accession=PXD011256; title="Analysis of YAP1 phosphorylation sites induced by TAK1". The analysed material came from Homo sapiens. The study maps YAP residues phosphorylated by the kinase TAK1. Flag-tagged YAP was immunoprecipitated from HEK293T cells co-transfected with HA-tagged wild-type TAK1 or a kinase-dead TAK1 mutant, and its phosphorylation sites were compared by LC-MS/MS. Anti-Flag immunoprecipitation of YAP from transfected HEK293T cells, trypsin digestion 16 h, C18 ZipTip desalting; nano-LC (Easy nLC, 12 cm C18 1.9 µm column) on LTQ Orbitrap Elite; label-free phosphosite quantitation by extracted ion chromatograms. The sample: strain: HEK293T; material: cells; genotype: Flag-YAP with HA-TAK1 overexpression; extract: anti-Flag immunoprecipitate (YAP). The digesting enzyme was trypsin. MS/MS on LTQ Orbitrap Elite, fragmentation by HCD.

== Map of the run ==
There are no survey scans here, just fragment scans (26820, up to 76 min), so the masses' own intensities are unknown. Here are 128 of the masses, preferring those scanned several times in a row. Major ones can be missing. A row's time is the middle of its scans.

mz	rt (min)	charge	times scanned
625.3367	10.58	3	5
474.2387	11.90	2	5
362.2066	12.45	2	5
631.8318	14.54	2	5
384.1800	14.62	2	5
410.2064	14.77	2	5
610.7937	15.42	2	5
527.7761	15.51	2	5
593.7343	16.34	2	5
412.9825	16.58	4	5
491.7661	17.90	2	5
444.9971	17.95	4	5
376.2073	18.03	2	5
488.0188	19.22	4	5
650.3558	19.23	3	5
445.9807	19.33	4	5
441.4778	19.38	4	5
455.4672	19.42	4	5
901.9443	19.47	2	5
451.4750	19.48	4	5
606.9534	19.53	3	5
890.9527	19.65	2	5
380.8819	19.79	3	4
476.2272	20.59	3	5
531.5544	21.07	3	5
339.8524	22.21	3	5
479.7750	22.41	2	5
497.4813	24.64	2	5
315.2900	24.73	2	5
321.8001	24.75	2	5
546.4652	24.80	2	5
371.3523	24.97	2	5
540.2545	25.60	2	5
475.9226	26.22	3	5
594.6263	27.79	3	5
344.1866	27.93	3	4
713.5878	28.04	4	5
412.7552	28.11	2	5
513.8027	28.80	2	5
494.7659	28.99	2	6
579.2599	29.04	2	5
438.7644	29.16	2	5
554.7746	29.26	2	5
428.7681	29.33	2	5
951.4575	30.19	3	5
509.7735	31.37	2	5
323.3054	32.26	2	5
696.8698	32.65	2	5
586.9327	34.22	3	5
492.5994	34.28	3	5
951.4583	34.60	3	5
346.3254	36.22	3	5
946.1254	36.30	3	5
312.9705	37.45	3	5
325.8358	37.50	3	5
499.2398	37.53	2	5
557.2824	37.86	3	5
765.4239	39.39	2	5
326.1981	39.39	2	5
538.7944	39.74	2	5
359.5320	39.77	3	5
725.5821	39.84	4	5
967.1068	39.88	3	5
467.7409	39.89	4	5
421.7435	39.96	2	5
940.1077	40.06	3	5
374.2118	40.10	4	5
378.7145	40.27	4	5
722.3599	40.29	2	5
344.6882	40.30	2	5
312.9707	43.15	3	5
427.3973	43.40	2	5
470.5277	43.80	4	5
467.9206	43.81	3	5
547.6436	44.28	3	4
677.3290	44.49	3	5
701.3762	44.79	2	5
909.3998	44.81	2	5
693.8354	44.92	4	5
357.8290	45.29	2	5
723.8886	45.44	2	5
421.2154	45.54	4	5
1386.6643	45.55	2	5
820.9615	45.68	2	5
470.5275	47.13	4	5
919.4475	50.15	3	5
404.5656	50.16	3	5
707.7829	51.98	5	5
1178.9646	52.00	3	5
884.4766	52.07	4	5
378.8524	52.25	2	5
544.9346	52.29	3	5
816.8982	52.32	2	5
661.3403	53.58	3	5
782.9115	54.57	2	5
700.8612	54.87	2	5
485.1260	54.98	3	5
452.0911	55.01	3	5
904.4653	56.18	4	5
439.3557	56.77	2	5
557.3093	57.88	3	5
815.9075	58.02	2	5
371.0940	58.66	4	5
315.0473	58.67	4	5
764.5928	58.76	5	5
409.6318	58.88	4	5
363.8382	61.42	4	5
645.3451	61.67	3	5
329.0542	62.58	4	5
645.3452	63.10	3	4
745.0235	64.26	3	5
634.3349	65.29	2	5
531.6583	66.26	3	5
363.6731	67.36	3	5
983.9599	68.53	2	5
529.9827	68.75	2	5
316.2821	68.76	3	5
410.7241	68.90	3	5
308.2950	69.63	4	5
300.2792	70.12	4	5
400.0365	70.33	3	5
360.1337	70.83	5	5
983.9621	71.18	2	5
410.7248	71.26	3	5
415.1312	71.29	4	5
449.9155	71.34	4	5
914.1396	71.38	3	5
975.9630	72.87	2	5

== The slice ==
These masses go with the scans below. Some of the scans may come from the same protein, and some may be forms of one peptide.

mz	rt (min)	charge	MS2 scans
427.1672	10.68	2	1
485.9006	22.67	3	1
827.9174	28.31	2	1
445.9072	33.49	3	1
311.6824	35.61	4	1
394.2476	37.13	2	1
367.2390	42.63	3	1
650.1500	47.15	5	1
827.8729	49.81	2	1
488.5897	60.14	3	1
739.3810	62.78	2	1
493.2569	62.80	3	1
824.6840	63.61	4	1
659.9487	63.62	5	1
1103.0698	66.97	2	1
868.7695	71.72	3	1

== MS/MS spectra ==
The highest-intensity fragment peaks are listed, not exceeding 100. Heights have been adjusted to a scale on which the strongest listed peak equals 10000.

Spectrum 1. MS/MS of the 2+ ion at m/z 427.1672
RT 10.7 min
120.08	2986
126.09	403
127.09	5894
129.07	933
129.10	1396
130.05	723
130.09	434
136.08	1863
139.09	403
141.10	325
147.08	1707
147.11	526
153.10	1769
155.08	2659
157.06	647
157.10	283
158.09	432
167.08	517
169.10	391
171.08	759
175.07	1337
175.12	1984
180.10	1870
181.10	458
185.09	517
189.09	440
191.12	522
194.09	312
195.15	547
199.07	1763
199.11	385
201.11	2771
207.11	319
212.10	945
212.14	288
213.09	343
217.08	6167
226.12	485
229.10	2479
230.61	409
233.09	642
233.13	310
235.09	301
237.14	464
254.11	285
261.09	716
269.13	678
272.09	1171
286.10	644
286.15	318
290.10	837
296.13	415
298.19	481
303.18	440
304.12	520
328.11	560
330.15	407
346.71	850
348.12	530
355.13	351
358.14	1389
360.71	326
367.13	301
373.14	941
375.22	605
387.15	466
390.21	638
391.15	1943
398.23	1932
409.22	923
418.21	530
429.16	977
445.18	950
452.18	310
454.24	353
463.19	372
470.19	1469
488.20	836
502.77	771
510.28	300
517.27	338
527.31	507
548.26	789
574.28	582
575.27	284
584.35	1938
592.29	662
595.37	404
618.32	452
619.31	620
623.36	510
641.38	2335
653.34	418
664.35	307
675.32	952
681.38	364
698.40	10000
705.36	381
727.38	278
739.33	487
Best match: SSDTPMES
Estimated confidence: high, 90%
Not ruled out: -
From: Periodic tryptophan protein 1 homolog (PWP1, Q13610)
Peak labels: [(217.08, "y2-H2O"), (391.15, "b4"), (147.08, "a2"), (470.19, "b5-H2O"), (175.07, "b2"), (272.09, "b3-H2O"), (445.18, "y4-H2O"), (373.14, "b4-H2O"), (290.10, "b3"), (488.20, "b5"), (157.06, "b2-H2O"), (348.12, "y3-H2O"), (463.19, "y4"), (235.09, "y2")]

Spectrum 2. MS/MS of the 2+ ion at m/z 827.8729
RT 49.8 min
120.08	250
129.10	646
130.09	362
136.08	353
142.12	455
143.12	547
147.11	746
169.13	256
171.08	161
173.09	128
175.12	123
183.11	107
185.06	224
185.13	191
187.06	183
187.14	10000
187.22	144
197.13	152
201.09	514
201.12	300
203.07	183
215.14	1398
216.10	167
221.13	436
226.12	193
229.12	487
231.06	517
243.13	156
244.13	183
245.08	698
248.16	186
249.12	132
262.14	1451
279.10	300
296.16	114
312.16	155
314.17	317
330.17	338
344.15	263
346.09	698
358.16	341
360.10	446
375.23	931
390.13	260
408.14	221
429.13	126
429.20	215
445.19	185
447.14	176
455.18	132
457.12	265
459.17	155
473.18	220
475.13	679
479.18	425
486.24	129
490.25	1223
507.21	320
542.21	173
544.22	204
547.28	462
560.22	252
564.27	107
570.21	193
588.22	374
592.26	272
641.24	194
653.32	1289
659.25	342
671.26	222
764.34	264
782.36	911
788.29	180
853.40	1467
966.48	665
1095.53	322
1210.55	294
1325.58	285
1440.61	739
Best match: TLDDDELAEYDLDK
Estimated confidence: very high, 99%
Not ruled out: -
From: Periodic tryptophan protein 1 homolog (PWP1, Q13610)
Peak labels: [(187.14, "a2"), (853.40, "y7"), (262.14, "y2"), (215.14, "b2"), (653.32, "y5"), (490.25, "y4"), (375.23, "y3"), (782.36, "y6"), (147.11, "y1"), (1440.61, "y12"), (245.08, "internal-DE"), (346.09, "internal-DDD"), (475.13, "internal-DDDE"), (966.48, "y8"), (129.10, "y1-H2O"), (231.06, "internal-DD"), (201.09, "internal-AE"), (229.12, "internal-LD"), (360.10, "internal-DDE"), (479.18, "internal-AEYD"), (130.09, "y1-NH3"), (136.08, "imm. Y"), (358.16, "internal-DEL"), (330.17, "b3"), (1095.53, "y9"), (507.21, "internal-YDLD"), (314.17, "internal-ELA"), (279.10, "internal-YD"), (201.12, "internal-LD-CO"), (1210.55, "y10"), (1325.58, "y11"), (764.34, "y6-H2O"), (344.15, "internal-LDD"), (390.13, "internal-EYD-H2O"), (560.22, "b5"), (671.26, "b6-H2O"), (408.14, "internal-EYD"), (429.20, "internal-DELA"), (185.13, "internal-LA"), (445.19, "b4"), (203.07, "internal-DD-CO"), (244.13, "y2-H2O"), (542.21, "b5-H2O"), (243.13, "internal-EL"), (459.17, "internal-LDDD"), (312.16, "b3-H2O"), (197.13, "b2-H2O"), (173.09, "internal-AE-CO"), (296.16, "internal-ELA-H2O")]

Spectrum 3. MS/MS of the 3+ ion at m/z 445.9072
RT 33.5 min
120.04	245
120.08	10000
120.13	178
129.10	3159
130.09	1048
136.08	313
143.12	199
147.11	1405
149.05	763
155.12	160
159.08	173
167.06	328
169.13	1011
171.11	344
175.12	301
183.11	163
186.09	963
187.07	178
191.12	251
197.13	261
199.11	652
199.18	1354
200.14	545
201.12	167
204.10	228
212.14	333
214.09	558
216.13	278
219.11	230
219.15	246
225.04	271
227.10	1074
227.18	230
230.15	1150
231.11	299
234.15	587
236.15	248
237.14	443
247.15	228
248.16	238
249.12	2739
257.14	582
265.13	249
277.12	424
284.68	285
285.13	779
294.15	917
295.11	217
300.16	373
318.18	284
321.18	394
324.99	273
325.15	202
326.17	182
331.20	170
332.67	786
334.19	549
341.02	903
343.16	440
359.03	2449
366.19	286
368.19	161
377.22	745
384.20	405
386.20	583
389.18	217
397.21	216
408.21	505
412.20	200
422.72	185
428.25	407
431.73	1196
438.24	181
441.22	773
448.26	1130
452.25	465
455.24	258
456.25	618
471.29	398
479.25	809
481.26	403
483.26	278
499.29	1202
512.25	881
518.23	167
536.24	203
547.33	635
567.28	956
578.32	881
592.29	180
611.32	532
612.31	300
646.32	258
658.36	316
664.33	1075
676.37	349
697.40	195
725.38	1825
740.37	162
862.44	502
Best match: AKGEIPEVAFM(ox)K
Estimated confidence: very high, 99%
Not ruled out: -
From: Nuclear RNA export factor 1 (NXF1, Q9UBU9)
Peak labels: [(120.08, "imm. F"), (129.10, "y1-H2O"), (725.38, "b7"), (147.11, "y1"), (499.29, "b5"), (230.15, "y2-CH4SO"), (448.26, "y4-CH4SO"), (130.09, "y1-NH3"), (294.15, "y2"), (512.25, "y4"), (441.22, "y3"), (377.22, "y3-CH4SO"), (547.33, "y5-CH4SO"), (386.20, "b4"), (200.14, "b2"), (611.32, "y5"), (277.12, "y2-NH3"), (428.25, "internal-KGEI"), (471.29, "a5"), (300.16, "internal-GEI"), (676.37, "y6-CH4SO"), (318.18, "internal-VAF"), (397.21, "internal-GEIP"), (326.17, "internal-PEV"), (183.11, "b2-NH3"), (740.37, "y6"), (368.19, "b4-H2O")]

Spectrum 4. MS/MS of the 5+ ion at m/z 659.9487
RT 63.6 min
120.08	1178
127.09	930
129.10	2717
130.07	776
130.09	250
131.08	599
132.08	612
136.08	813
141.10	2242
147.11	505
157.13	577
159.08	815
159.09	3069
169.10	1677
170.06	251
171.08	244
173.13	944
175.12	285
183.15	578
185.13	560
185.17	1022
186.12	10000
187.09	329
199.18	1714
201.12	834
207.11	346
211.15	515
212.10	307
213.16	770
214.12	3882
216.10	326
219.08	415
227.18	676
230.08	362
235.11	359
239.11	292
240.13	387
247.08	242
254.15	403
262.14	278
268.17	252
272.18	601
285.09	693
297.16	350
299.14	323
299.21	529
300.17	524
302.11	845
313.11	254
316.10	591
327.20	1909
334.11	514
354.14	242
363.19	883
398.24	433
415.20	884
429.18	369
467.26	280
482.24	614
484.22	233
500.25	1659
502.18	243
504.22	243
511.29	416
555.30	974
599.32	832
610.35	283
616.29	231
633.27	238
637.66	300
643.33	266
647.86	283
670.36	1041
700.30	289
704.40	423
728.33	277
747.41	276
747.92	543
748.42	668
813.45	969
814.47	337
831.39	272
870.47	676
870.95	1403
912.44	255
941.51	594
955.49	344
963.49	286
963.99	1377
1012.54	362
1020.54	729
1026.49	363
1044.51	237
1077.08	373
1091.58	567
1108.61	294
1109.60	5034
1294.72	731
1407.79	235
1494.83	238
Best match: NVLASASADNTVILWDMSLGKPAASLAVHTDK
Estimated confidence: very high, 99%
Not ruled out: -
From: Periodic tryptophan protein 1 homolog (PWP1, Q13610)
Peak labels: [(186.12, "a2"), (1109.60, "y11"), (214.12, "b2"), (159.09, "imm. W"), (129.10, "y1-H2O"), (141.10, "internal-PA-CO"), (327.20, "b3"), (199.18, "internal-IL-CO"), (169.10, "internal-PA"), (500.25, "y4"), (870.95, "y17^2+"), (963.99, "y18^2+"), (670.36, "y6"), (185.17, "internal-VL-CO"), (555.30, "y11^2+"), (173.13, "internal-TV-CO"), (415.20, "internal-LWD"), (363.19, "y3"), (302.11, "internal-WD"), (201.12, "internal-TV"), (599.32, "y5"), (159.08, "internal-AS"), (213.16, "internal-VL"), (1294.72, "y13"), (1020.54, "y19^2+"), (227.18, "internal-IL"), (870.47, "y8"), (748.42, "y15^2+ isotope"), (482.24, "y4-H2O"), (131.08, "internal-AS-CO"), (941.51, "y9"), (316.10, "internal-DMS-H2O"), (157.13, "internal-LA-CO"), (1091.58, "y11-H2O"), (185.13, "internal-LA"), (747.92, "y15^2+"), (299.21, "a3"), (300.17, "internal-LW"), (334.11, "internal-DMS"), (147.11, "y1"), (398.24, "b4"), (704.40, "y14^2+"), (511.29, "internal-PAASLA"), (219.08, "internal-MS"), (240.13, "internal-PAA"), (1077.08, "y20^2+"), (1026.49, "b11-H2O"), (1012.54, "y10"), (230.08, "internal-DN"), (955.49, "y18-NH3^2+"), (216.10, "internal-NT"), (239.11, "internal-HT"), (647.86, "y13^2+"), (467.26, "b5-H2O"), (262.14, "y2"), (130.09, "y1-NH3"), (354.14, "internal-HTD"), (247.08, "internal-DM"), (1494.83, "y15"), (1044.51, "b11"), (1407.79, "y14")]

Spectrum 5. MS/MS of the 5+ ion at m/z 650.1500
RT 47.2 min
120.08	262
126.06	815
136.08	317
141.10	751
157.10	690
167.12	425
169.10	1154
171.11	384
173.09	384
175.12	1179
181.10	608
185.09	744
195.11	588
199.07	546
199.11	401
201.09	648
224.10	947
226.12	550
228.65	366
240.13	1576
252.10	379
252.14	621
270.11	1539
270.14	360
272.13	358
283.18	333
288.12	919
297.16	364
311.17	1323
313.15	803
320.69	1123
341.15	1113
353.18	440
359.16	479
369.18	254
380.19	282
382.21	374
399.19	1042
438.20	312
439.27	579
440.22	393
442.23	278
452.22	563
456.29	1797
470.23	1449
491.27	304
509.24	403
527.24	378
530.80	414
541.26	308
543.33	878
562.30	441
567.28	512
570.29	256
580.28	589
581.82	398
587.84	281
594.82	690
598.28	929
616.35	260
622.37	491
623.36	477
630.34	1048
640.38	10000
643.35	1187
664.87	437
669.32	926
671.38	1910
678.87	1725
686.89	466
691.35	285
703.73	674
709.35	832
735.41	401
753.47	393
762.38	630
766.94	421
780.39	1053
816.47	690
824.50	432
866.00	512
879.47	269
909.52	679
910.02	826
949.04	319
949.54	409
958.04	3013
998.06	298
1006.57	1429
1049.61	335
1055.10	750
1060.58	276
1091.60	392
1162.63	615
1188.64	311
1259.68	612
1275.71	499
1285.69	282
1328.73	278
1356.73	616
Best match: ESAAPAAAPTAEAPPPSVVTRPEPQALPSPAIR
Estimated confidence: very high, 99%
Not ruled out: -
From: Probable ATP-dependent RNA helicase DDX17 (DDX17, Q92841)
Peak labels: [(640.38, "y6"), (958.04, "y18^2+"), (671.38, "y19^3+"), (456.29, "y4"), (240.13, "internal-AAP"), (270.11, "b3-H2O"), (470.23, "internal-PTAEA"), (1006.57, "y19^2+"), (311.17, "internal-AAPA"), (175.12, "y1"), (169.10, "internal-AP"), (320.69, "y6^2+"), (341.15, "b4-H2O"), (399.19, "internal-PTAE"), (598.28, "b7"), (669.32, "b8"), (288.12, "b3"), (543.33, "y5"), (910.02, "y17^2+ isotope"), (141.10, "internal-AP-CO"), (1055.10, "y20^2+"), (185.09, "internal-PS"), (157.10, "internal-PS-CO"), (816.47, "y15^2+"), (909.52, "y17^2+"), (703.73, "y20^3+"), (201.09, "internal-AE"), (252.14, "internal-APT-H2O"), (181.10, "internal-PT-H2O"), (195.11, "internal-PP"), (439.27, "y4-NH3"), (452.22, "internal-PEPQ"), (226.12, "internal-PQ"), (199.07, "b2-H2O"), (866.00, "y16^2+"), (567.28, "internal-PTAEAP"), (1275.71, "y12"), (622.37, "y6-H2O"), (359.16, "b4"), (353.18, "internal-PSPA"), (824.50, "y8"), (167.12, "internal-PP-CO"), (766.94, "y14^2+"), (949.54, "y18-NH3^2+"), (509.24, "b6-H2O"), (199.11, "internal-PT"), (753.47, "y7"), (171.11, "internal-PT-CO"), (173.09, "internal-TA"), (527.24, "b6"), (228.65, "y4^2+"), (297.16, "internal-PQA"), (270.14, "internal-APT"), (272.13, "internal-AEA"), (1049.61, "y10"), (949.04, "y18-H2O^2+"), (438.20, "b5-H2O"), (998.06, "y19-NH3^2+"), (570.29, "a7"), (369.18, "internal-AEAP")]

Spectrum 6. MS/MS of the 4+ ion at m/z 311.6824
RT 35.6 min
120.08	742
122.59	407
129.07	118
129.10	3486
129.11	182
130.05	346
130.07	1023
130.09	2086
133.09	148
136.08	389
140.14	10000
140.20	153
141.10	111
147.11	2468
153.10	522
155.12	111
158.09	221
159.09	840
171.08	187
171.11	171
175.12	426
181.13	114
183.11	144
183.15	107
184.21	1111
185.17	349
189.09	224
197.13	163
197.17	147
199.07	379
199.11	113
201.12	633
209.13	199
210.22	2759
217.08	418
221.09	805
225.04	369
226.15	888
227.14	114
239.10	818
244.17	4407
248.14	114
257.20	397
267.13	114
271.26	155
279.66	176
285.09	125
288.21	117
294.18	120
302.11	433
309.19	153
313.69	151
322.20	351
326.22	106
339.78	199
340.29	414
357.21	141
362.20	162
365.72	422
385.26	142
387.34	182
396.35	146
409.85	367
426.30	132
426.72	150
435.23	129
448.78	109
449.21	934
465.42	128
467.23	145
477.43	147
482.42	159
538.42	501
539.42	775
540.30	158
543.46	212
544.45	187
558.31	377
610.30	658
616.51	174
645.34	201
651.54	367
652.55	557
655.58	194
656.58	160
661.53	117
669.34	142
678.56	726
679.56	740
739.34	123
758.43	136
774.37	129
Best match: KKWDLSELPK
Estimated confidence: very high, 99%
Not ruled out: -
From: Probable ATP-dependent RNA helicase DDX17 (DDX17, Q92841)
Peak labels: [(244.17, "y2"), (129.10, "b2^2+"), (147.11, "y1"), (130.09, "y1-NH3"), (226.15, "y2-H2O"), (159.09, "imm. W"), (122.59, "y2^2+"), (257.20, "b2"), (558.31, "b4"), (279.66, "b4^2+"), (540.30, "b4-H2O"), (758.43, "b6"), (435.23, "b7-H2O^2+"), (227.14, "y2-NH3")]

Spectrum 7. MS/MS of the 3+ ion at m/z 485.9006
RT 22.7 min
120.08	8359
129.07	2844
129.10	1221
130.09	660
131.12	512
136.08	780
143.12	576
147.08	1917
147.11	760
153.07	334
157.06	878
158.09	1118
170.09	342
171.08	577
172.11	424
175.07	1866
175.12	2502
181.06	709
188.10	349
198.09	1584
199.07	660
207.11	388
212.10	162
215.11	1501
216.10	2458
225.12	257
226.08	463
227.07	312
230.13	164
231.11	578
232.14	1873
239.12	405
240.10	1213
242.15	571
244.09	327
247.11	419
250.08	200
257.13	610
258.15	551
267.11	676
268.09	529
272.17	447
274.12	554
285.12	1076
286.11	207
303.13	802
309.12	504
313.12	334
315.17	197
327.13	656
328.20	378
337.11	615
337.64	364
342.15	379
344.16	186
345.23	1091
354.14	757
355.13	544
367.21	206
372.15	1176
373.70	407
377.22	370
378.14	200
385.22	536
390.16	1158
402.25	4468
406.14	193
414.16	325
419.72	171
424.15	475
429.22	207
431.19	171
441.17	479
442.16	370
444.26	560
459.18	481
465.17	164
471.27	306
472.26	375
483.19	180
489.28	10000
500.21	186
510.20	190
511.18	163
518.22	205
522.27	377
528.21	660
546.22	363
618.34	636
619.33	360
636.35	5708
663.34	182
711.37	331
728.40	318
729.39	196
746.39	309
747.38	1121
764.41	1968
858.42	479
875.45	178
Best match: SSQSSSQQFSGIGR
Estimated confidence: very high, 99%
Not ruled out: -
From: Probable ATP-dependent RNA helicase DDX17 (DDX17, Q92841)
Peak labels: [(489.28, "y5"), (120.08, "imm. F"), (636.35, "y6"), (402.25, "y4"), (175.12, "y1"), (216.10, "internal-SQ"), (764.41, "y7"), (147.08, "a2"), (232.14, "y2"), (175.07, "b2"), (198.09, "internal-SQ-H2O"), (215.11, "y2-NH3"), (372.15, "b4-H2O"), (390.16, "b4"), (747.38, "y7-NH3"), (158.09, "y1-NH3"), (345.23, "y3"), (285.12, "b3-H2O"), (157.06, "b2-H2O"), (303.13, "b3"), (618.34, "y6-H2O"), (257.13, "internal-QQ"), (258.15, "internal-SGI"), (385.22, "y4-NH3"), (459.18, "b5-H2O"), (373.70, "y7-H2O^2+"), (328.20, "y3-NH3"), (472.26, "y5-NH3"), (546.22, "b6-H2O"), (188.10, "internal-SQ-CO"), (746.39, "y7-H2O"), (471.27, "y5-H2O"), (286.11, "b3-NH3"), (315.17, "internal-SGIG"), (344.16, "internal-SQQ"), (875.45, "y8-NH3"), (431.19, "internal-SSQQ")]

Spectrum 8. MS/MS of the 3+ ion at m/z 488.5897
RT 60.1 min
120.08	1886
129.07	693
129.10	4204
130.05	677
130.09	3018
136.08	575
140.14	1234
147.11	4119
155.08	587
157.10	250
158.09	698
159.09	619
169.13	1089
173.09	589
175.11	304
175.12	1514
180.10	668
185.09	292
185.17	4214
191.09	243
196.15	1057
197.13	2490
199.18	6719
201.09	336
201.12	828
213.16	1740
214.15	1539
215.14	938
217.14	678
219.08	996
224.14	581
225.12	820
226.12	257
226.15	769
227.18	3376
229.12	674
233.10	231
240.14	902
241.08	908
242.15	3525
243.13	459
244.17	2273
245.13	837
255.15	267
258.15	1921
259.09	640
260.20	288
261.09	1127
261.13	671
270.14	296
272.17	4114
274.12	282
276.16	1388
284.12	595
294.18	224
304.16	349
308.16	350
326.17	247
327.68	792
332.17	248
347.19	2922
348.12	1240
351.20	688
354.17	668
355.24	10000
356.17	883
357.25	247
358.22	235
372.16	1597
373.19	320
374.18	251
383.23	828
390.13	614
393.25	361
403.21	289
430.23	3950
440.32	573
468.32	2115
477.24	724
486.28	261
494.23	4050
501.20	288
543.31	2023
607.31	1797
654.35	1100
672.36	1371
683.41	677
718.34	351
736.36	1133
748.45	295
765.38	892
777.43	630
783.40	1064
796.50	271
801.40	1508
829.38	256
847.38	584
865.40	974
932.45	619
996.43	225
Best match: LIQLMEEIM(ox)AEK
Estimated confidence: very high, 99%
Not ruled out: -
From: Probable ATP-dependent RNA helicase DDX17 (DDX17, Q92841)
Peak labels: [(355.24, "b3"), (199.18, "a2"), (129.10, "y1-H2O"), (147.11, "y1"), (494.23, "y4"), (430.23, "y4-CH4SO"), (227.18, "b2"), (130.09, "y1-NH3"), (347.19, "y3"), (468.32, "b4"), (543.31, "y5-CH4SO"), (258.15, "y2-H2O"), (607.31, "y5"), (801.40, "y7-CH4SO"), (276.16, "y2"), (672.36, "y6-CH4SO"), (348.12, "internal-M(ox)AE"), (736.36, "y6"), (865.40, "y7"), (356.17, "internal-LME-H2O"), (932.45, "y8-CH4SO"), (390.13, "internal-MEE"), (847.38, "y7-H2O"), (440.32, "a4"), (718.34, "y6-H2O"), (304.16, "y5^2+"), (373.19, "internal-QLM"), (486.28, "internal-IQLM"), (374.18, "internal-LME"), (332.17, "internal-IM(ox)A")]

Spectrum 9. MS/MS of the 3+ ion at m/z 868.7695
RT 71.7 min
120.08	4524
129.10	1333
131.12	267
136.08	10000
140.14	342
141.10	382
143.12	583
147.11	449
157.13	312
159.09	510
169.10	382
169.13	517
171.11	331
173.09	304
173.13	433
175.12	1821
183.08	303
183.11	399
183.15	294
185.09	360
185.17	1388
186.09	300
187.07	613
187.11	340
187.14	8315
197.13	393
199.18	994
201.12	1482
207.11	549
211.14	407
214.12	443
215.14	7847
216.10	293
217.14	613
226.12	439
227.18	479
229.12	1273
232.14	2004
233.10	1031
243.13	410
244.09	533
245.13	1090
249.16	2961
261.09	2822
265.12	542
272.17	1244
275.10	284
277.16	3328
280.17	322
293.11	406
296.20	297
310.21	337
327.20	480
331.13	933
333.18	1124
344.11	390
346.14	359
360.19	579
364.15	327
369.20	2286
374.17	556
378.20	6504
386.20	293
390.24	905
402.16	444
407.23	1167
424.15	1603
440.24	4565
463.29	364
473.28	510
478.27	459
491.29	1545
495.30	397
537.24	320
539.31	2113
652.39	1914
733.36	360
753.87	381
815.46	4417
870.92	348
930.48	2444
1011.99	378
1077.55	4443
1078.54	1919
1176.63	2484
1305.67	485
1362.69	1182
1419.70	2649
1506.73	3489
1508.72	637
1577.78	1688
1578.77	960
Best match: TLYLIMEYASGGEVFDYLVAHGR
Estimated confidence: very high, 99%
Not ruled out: -
From: MAP/microtubule affinity-regulating kinase 3 (MARK3, P27448)
Peak labels: [(136.08, "imm. Y"), (187.14, "a2"), (215.14, "b2"), (378.20, "b3"), (440.24, "y4"), (120.08, "imm. F"), (1077.55, "y9"), (815.46, "y7"), (1506.73, "y14"), (277.16, "internal-LY"), (249.16, "internal-LY-CO"), (261.09, "internal-ME"), (1419.70, "y13"), (1176.63, "y10"), (930.48, "y8"), (369.20, "y3"), (539.31, "y5"), (232.14, "y2"), (652.39, "y6"), (175.12, "y1"), (1577.78, "y15"), (424.15, "internal-MEY"), (491.29, "b4"), (201.12, "internal-EV-CO"), (229.12, "internal-EV"), (1362.69, "y12"), (245.13, "internal-IM"), (233.10, "internal-ME-CO"), (199.18, "internal-LI-CO"), (331.13, "internal-SGGE"), (390.24, "internal-LYL"), (187.07, "internal-GE"), (217.14, "internal-IM-CO"), (143.12, "internal-VA-CO"), (360.19, "b3-H2O"), (374.17, "internal-IME"), (265.12, "internal-EY-CO"), (244.09, "internal-GGE"), (473.28, "b4-H2O"), (1305.67, "y11"), (227.18, "internal-LI"), (293.11, "internal-EY"), (197.13, "b2-H2O"), (753.87, "y14^2+"), (463.29, "a4"), (346.14, "internal-EYA-H2O"), (870.92, "y16^2+"), (171.11, "internal-VA"), (364.15, "internal-EYA"), (537.24, "internal-IMEY"), (216.10, "internal-ASG"), (275.10, "internal-EY-H2O")]

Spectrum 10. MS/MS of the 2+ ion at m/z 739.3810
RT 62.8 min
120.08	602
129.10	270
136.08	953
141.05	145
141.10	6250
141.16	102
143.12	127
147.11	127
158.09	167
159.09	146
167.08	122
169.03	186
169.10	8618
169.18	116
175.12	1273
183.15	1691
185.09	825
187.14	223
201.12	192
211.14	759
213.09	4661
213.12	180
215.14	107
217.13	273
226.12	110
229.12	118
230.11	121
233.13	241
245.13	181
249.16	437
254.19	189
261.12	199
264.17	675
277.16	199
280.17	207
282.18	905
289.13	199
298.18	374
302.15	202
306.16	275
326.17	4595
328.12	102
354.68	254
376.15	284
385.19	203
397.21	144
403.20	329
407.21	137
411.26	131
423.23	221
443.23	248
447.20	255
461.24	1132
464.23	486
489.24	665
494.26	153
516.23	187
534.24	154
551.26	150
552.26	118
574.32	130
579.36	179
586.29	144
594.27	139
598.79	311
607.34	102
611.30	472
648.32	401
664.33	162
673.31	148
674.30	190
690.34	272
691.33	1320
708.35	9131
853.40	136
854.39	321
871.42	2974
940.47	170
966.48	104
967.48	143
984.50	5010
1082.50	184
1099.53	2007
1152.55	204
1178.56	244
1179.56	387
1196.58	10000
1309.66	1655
Best match: APLPDLYPFGTMR
Estimated confidence: very high, 99%
Not ruled out: -
From: Probable ATP-dependent RNA helicase DDX17 (DDX17, Q92841)
Peak labels: [(1196.58, "y10"), (708.35, "y6"), (169.10, "b2"), (141.10, "a2"), (984.50, "y8"), (213.09, "internal-PD"), (326.17, "internal-LPD"), (871.42, "y7"), (1099.53, "y9"), (183.15, "internal-PL-CO"), (1309.66, "y11"), (691.33, "y6-NH3"), (175.12, "y1"), (136.08, "imm. Y"), (282.18, "b3"), (185.09, "internal-PD-CO"), (211.14, "internal-PL"), (264.17, "b3-H2O"), (489.24, "internal-PDLY"), (120.08, "imm. F"), (464.23, "y4"), (611.30, "y5"), (249.16, "internal-LY-CO"), (1179.56, "y10-NH3"), (403.20, "internal-PFGT"), (854.39, "y7-NH3"), (598.79, "y10^2+"), (306.16, "y2"), (217.13, "internal-PF-CO"), (690.34, "y6-H2O"), (447.20, "y4-NH3"), (354.68, "y6^2+"), (1178.56, "y10-H2O"), (233.13, "internal-YP-CO"), (423.23, "internal-PLPD"), (302.15, "internal-PFG"), (261.12, "internal-YP"), (277.16, "internal-LY"), (289.13, "y2-NH3"), (201.12, "internal-DL-CO"), (254.19, "a3"), (1082.50, "y9-NH3"), (245.13, "internal-PF"), (158.09, "y1-NH3"), (534.24, "internal-PFGTM"), (494.26, "b5"), (586.29, "internal-PDLYP"), (967.48, "y8-NH3"), (594.27, "y5-NH3"), (407.21, "y3"), (853.40, "y7-H2O"), (229.12, "internal-DL"), (966.48, "y8-H2O"), (607.34, "b6")]

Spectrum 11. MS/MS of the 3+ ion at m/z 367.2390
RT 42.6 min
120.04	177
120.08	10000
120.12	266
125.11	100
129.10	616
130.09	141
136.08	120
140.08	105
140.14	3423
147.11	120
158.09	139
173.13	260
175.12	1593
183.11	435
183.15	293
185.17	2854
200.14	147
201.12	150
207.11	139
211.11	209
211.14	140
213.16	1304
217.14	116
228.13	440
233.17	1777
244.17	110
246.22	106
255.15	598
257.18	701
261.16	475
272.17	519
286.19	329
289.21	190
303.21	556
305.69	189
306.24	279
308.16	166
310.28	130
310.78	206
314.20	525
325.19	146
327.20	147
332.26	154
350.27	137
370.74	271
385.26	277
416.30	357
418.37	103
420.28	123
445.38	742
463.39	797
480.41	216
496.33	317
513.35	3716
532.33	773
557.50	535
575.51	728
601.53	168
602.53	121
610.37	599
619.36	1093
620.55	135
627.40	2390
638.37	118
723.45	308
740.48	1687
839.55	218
Best match: FLVLNPIKR
Estimated confidence: very high, 99%
Not ruled out: -
From: MAP/microtubule affinity-regulating kinase 3 (MARK3, P27448)
Peak labels: [(120.08, "imm. F"), (513.35, "y4"), (185.17, "internal-LV-CO"), (627.40, "y5"), (233.17, "a2"), (740.48, "y6"), (175.12, "y1"), (213.16, "internal-LV"), (257.18, "y4^2+"), (610.37, "y5-NH3"), (303.21, "y2"), (314.20, "y5^2+"), (261.16, "b2"), (228.13, "internal-LN"), (416.30, "y3"), (286.19, "y2-NH3"), (496.33, "y4-NH3"), (723.45, "y6-NH3"), (183.15, "internal-PI-CO"), (370.74, "y6^2+"), (839.55, "y7"), (305.69, "y5-NH3^2+"), (200.14, "y3-NH3^2+"), (327.20, "internal-VLN"), (325.19, "internal-LNP"), (211.14, "internal-PI"), (158.09, "y1-NH3"), (420.28, "y7^2+")]

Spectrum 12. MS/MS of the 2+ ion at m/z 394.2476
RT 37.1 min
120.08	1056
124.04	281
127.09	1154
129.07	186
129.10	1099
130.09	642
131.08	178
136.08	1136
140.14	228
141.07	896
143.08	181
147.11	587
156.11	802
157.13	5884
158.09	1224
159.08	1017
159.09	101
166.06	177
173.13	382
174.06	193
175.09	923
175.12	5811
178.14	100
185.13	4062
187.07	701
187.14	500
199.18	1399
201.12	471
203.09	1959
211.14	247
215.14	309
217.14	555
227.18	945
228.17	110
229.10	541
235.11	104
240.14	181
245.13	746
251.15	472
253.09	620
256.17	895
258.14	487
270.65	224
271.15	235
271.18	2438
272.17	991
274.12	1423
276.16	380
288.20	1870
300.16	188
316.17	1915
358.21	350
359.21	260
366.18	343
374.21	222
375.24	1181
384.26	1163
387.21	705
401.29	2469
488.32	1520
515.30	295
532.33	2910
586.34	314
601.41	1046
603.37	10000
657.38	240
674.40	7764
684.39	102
Best match: IAMAIIR
Estimated confidence: low, 50%
Not ruled out: LAMAILR (low, 50%)
From: Probable E3 ubiquitin-protein ligase HERC3 (HERC3, Q15034) (or a close relative)
Peak labels (top candidate): [(603.37, "y5"), (674.40, "y6"), (157.13, "a2"), (175.12, "y1"), (185.13, "b2"), (401.29, "y3"), (271.18, "y2-NH3"), (203.09, "internal-AM"), (316.17, "b3"), (288.20, "y2"), (274.12, "internal-AMA"), (199.18, "internal-II-CO"), (158.09, "y1-NH3"), (384.26, "y3-NH3"), (227.18, "internal-II"), (175.09, "internal-AM-CO"), (387.21, "b4"), (586.34, "y5-NH3"), (359.21, "a4"), (657.38, "y6-NH3")]

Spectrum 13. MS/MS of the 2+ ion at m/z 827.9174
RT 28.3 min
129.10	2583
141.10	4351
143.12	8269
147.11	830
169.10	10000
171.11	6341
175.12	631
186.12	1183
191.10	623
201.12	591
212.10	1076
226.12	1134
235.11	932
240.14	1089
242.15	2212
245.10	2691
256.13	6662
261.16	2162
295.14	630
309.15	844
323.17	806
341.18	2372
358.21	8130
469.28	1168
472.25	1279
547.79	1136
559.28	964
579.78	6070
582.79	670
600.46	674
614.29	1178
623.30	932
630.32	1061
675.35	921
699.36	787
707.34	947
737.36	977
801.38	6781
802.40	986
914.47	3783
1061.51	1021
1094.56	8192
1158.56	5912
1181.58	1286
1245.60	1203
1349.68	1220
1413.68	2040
Best match: GIAPASPM(ox)LGNASNPNK
Estimated confidence: very high, 99%
Not ruled out: -
From: MAP/microtubule affinity-regulating kinase 3 (MARK3, P27448)
Peak labels: [(169.10, "internal-AP"), (143.12, "a2"), (1094.56, "y11-CH4SO"), (358.21, "y3"), (801.38, "y8"), (256.13, "internal-PAS"), (171.11, "b2"), (579.78, "y11^2+"), (1158.56, "y11"), (141.10, "internal-AP-CO"), (914.47, "y9"), (245.10, "internal-PM(ox)"), (129.10, "y1-H2O"), (341.18, "y3-NH3"), (242.15, "b3"), (261.16, "y2"), (1413.68, "y14"), (472.25, "y4"), (1349.68, "y14-CH4SO"), (1245.60, "y12"), (614.29, "y12-H2O^2+"), (547.79, "y11-CH4SO^2+"), (240.14, "internal-APA"), (212.10, "internal-NP"), (630.32, "y6"), (1061.51, "y10"), (559.28, "y5"), (707.34, "y14^2+"), (623.30, "y12^2+"), (675.35, "y14-CH4SO^2+"), (147.11, "y1")]

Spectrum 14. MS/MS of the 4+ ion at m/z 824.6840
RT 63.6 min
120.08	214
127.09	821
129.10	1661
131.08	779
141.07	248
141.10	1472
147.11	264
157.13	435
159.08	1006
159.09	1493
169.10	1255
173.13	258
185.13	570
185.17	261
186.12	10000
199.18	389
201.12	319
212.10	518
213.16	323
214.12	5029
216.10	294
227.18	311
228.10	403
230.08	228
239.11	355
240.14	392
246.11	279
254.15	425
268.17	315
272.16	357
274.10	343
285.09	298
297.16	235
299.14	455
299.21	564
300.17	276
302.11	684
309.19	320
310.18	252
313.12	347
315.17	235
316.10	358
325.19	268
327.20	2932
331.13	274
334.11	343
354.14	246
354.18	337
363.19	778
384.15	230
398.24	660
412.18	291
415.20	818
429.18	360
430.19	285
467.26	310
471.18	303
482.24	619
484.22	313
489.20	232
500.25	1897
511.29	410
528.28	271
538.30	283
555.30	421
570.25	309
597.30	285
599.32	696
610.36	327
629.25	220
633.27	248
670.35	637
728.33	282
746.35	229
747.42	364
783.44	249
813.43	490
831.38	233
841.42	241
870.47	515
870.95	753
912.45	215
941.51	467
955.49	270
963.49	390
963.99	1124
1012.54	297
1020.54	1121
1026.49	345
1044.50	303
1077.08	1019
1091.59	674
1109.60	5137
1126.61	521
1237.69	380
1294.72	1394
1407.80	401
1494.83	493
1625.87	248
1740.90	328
The same neutral mass as scan 4, in a different charge state and at about the same time. Shared peaks include scan 4's y11^2+, y13, y14, y15, y17^2+, y18^2+, y19^2+ and y20^2+.
Best match: NVLASASADNTVILWDMSLGKPAASLAVHTDK
Estimated confidence: very high, 99%
Not ruled out: -
From: Periodic tryptophan protein 1 homolog (PWP1, Q13610)
Peak labels: [(186.12, "a2"), (1109.60, "y11"), (214.12, "b2"), (327.20, "b3"), (500.25, "y4"), (129.10, "y1-H2O"), (159.09, "imm. W"), (141.10, "internal-PA-CO"), (1294.72, "y13"), (169.10, "internal-PA"), (963.99, "y18^2+"), (1020.54, "y19^2+"), (1077.08, "y20^2+"), (159.08, "internal-AS"), (415.20, "internal-LWD"), (131.08, "internal-AS-CO"), (363.19, "y3"), (870.95, "y17^2+"), (599.32, "y5"), (302.11, "internal-WD"), (1091.59, "y11-H2O"), (398.24, "b4"), (670.35, "y6"), (482.24, "y4-H2O"), (185.13, "internal-LA"), (299.21, "a3"), (1126.61, "y21^2+"), (870.47, "y8"), (1494.83, "y15"), (941.51, "y9"), (157.13, "internal-LA-CO"), (254.15, "internal-LAS-H2O"), (555.30, "y11^2+"), (511.29, "internal-PAASLA"), (228.10, "internal-SAS-H2O"), (1407.80, "y14"), (240.14, "internal-PAA"), (199.18, "internal-IL-CO"), (1237.69, "y12"), (316.10, "internal-DMS-H2O"), (272.16, "internal-LAS"), (239.11, "internal-HT"), (313.12, "internal-DNT-H2O"), (1026.49, "b11-H2O"), (274.10, "internal-SAD"), (334.11, "internal-DMS"), (1740.90, "y17"), (213.16, "internal-VL"), (309.19, "b3-H2O"), (201.12, "internal-TV"), (227.18, "internal-IL"), (467.26, "b5-H2O"), (1044.50, "b11"), (1012.54, "y10"), (216.10, "internal-NT"), (430.19, "internal-DNTV"), (538.30, "b6-H2O"), (246.11, "internal-SAS"), (300.17, "internal-LW"), (331.13, "internal-DNT"), (528.28, "internal-ILWD"), (147.11, "y1"), (185.17, "internal-VL-CO"), (173.13, "internal-TV-CO"), (310.18, "b3-NH3"), (783.44, "y7"), (1625.87, "y16"), (141.07, "internal-AS-H2O"), (354.14, "internal-HTD"), (297.16, "internal-NTV-H2O"), (315.17, "internal-NTV"), (230.08, "internal-DN")]

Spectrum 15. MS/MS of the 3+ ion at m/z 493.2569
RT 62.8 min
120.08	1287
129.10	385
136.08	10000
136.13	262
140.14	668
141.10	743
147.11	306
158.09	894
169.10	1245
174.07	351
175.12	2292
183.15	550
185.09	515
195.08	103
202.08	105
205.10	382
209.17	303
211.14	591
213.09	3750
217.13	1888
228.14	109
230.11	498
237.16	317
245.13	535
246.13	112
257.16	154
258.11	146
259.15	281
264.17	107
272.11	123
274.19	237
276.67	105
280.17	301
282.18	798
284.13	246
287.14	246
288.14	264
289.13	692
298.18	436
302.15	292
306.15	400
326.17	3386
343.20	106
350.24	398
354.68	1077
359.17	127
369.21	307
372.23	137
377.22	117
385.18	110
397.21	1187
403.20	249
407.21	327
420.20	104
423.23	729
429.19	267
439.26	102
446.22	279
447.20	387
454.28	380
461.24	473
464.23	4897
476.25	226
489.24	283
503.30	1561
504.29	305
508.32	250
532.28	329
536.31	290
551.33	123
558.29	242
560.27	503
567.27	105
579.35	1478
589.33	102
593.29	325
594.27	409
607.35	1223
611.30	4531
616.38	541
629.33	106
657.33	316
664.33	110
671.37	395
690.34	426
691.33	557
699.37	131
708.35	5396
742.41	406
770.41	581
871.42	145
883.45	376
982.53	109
Same neutral mass as scan 10, at another charge and at about the same time. Shared peaks include that scan's b6, y1, y3, y4, y5, y6, y6^2+ and y7.
Best match: APLPDLYPFGTMR
Estimated confidence: very high, 99%
Not ruled out: -
From: Probable ATP-dependent RNA helicase DDX17 (DDX17, Q92841)
Peak labels: [(136.08, "imm. Y"), (708.35, "y6"), (464.23, "y4"), (611.30, "y5"), (213.09, "internal-PD"), (326.17, "internal-LPD"), (175.12, "y1"), (217.13, "internal-PF-CO"), (579.35, "a6"), (120.08, "imm. F"), (169.10, "b2"), (607.35, "b6"), (354.68, "y6^2+"), (158.09, "y1-NH3"), (282.18, "b3"), (141.10, "a2"), (423.23, "internal-PLPD"), (289.13, "y2-NH3"), (211.14, "internal-PL"), (770.41, "b7"), (691.33, "y6-NH3"), (183.15, "internal-PL-CO"), (245.13, "internal-PF"), (185.09, "internal-PD-CO"), (690.34, "y6-H2O"), (594.27, "y5-NH3"), (742.41, "a7"), (306.15, "y5^2+"), (447.20, "y4-NH3"), (407.21, "y3"), (593.29, "y5-H2O"), (302.15, "internal-PFG"), (536.31, "internal-PLPDL"), (489.24, "internal-PDLY"), (446.22, "y4-H2O"), (403.20, "internal-PFGT"), (476.25, "b5-H2O"), (871.42, "y7"), (699.37, "internal-PLPDLY"), (264.17, "b3-H2O"), (439.26, "internal-LPDL"), (589.33, "b6-H2O")]

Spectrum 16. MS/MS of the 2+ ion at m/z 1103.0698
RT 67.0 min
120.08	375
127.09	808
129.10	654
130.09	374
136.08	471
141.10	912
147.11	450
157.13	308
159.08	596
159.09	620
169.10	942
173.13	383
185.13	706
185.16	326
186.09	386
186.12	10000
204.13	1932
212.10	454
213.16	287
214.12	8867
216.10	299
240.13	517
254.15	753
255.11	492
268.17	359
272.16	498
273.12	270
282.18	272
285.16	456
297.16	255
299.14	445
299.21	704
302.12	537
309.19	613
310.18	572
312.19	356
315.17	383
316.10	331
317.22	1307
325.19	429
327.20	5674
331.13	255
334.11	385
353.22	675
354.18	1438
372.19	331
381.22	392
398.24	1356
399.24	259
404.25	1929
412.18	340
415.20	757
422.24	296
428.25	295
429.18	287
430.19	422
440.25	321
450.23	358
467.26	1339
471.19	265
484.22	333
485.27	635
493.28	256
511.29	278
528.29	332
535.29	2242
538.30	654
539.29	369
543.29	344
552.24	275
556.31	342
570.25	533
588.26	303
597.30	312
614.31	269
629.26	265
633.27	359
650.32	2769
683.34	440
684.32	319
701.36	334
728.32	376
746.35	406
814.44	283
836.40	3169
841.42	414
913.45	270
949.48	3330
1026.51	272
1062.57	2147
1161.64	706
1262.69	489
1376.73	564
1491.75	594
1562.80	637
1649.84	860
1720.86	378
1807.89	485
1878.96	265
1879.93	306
Against scan 14, the neutral mass is about 1090.58 Da lighter. Recurring here: scan 14's b2, b3, b4 and y1. Moved by the same mass: scan 14's y13 to 204.13 (y2 here), y14 to 317.22 (y3 here), y15 to 404.25 (y4 here), y16 to 535.29 (y5 here), y17 to 650.32 (y6 here).
Best match: NVLASASADNTVILWDMSLGK
Estimated confidence: very high, 99%
Not ruled out: -
From: Periodic tryptophan protein 1 homolog (PWP1, Q13610)
Peak labels: [(186.12, "a2"), (214.12, "b2"), (327.20, "b3"), (949.48, "y8"), (836.40, "y7"), (650.32, "y6"), (535.29, "y5"), (1062.57, "y9"), (204.13, "y2"), (404.25, "y4"), (398.24, "b4"), (467.26, "b5-H2O"), (317.22, "y3"), (1649.84, "y15"), (415.20, "internal-LWD"), (185.13, "internal-LA"), (1161.64, "y10"), (299.21, "a3"), (129.10, "y1-H2O"), (538.30, "b6-H2O"), (1562.80, "y14"), (485.27, "b5"), (159.09, "imm. W"), (309.19, "b3-H2O"), (159.08, "internal-AS"), (1491.75, "y13"), (310.18, "b3-NH3"), (1376.73, "y12"), (302.12, "internal-WD"), (1262.69, "y11"), (1807.89, "y17"), (147.11, "y1"), (430.19, "internal-DNTV"), (381.22, "b4-NH3"), (334.11, "internal-DMS"), (315.17, "internal-NTV"), (1720.86, "y16"), (130.09, "y1-NH3"), (556.31, "b6"), (316.10, "internal-DMS-H2O"), (185.16, "internal-VL-CO"), (157.13, "internal-LA-CO"), (216.10, "internal-NT"), (428.25, "internal-NTVI"), (213.16, "internal-VL"), (331.13, "internal-DNT"), (297.16, "internal-NTV-H2O")]

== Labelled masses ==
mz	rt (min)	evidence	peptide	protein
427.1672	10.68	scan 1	SSDTPMES	PWP1
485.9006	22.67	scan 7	SSQSSSQQFSGIGR	DDX17
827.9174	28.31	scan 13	GIAPASPM(ox)LGNASNPNK	MARK3
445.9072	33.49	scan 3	AKGEIPEVAFM(ox)K	NXF1
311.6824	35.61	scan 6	KKWDLSELPK	DDX17
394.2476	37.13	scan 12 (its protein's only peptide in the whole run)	IAMAIIR (I or L uncertain)	HERC3 (or a close relative) (rests on one peptide)
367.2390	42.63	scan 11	FLVLNPIKR	MARK3
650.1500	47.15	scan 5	ESAAPAAAPTAEAPPPSVVTRPEPQALPSPAIR	DDX17
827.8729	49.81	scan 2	TLDDDELAEYDLDK	PWP1
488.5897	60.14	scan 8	LIQLMEEIM(ox)AEK	DDX17
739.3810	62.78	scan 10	APLPDLYPFGTMR	DDX17
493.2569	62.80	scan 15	APLPDLYPFGTMR	DDX17
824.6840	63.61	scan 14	NVLASASADNTVILWDMSLGKPAASLAVHTDK	PWP1
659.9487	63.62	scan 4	NVLASASADNTVILWDMSLGKPAASLAVHTDK	PWP1
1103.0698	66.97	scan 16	NVLASASADNTVILWDMSLGK	PWP1
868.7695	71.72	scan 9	TLYLIMEYASGGEVFDYLVAHGR	MARK3

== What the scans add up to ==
- Scans 1, 2, 4, 14 and 16: 4 peptides of Periodic tryptophan protein 1 homolog (PWP1, Q13610). These scans cover residues 86-99, 270-301 and 494-501 of its 501 residues.
- Scans 5, 6, 7, 8, 10 and 15: 5 peptides of Probable ATP-dependent RNA helicase DDX17 (DDX17, Q92841). These scans cover residues 36-81, 120-129, 406-417 and 671-684 of its 729 residues.
- Scans 9, 11 and 13: 3 peptides of MAP/microtubule affinity-regulating kinase 3 (MARK3, P27448). These scans cover residues 127-149, 287-295 and 464-480 of its 753 residues.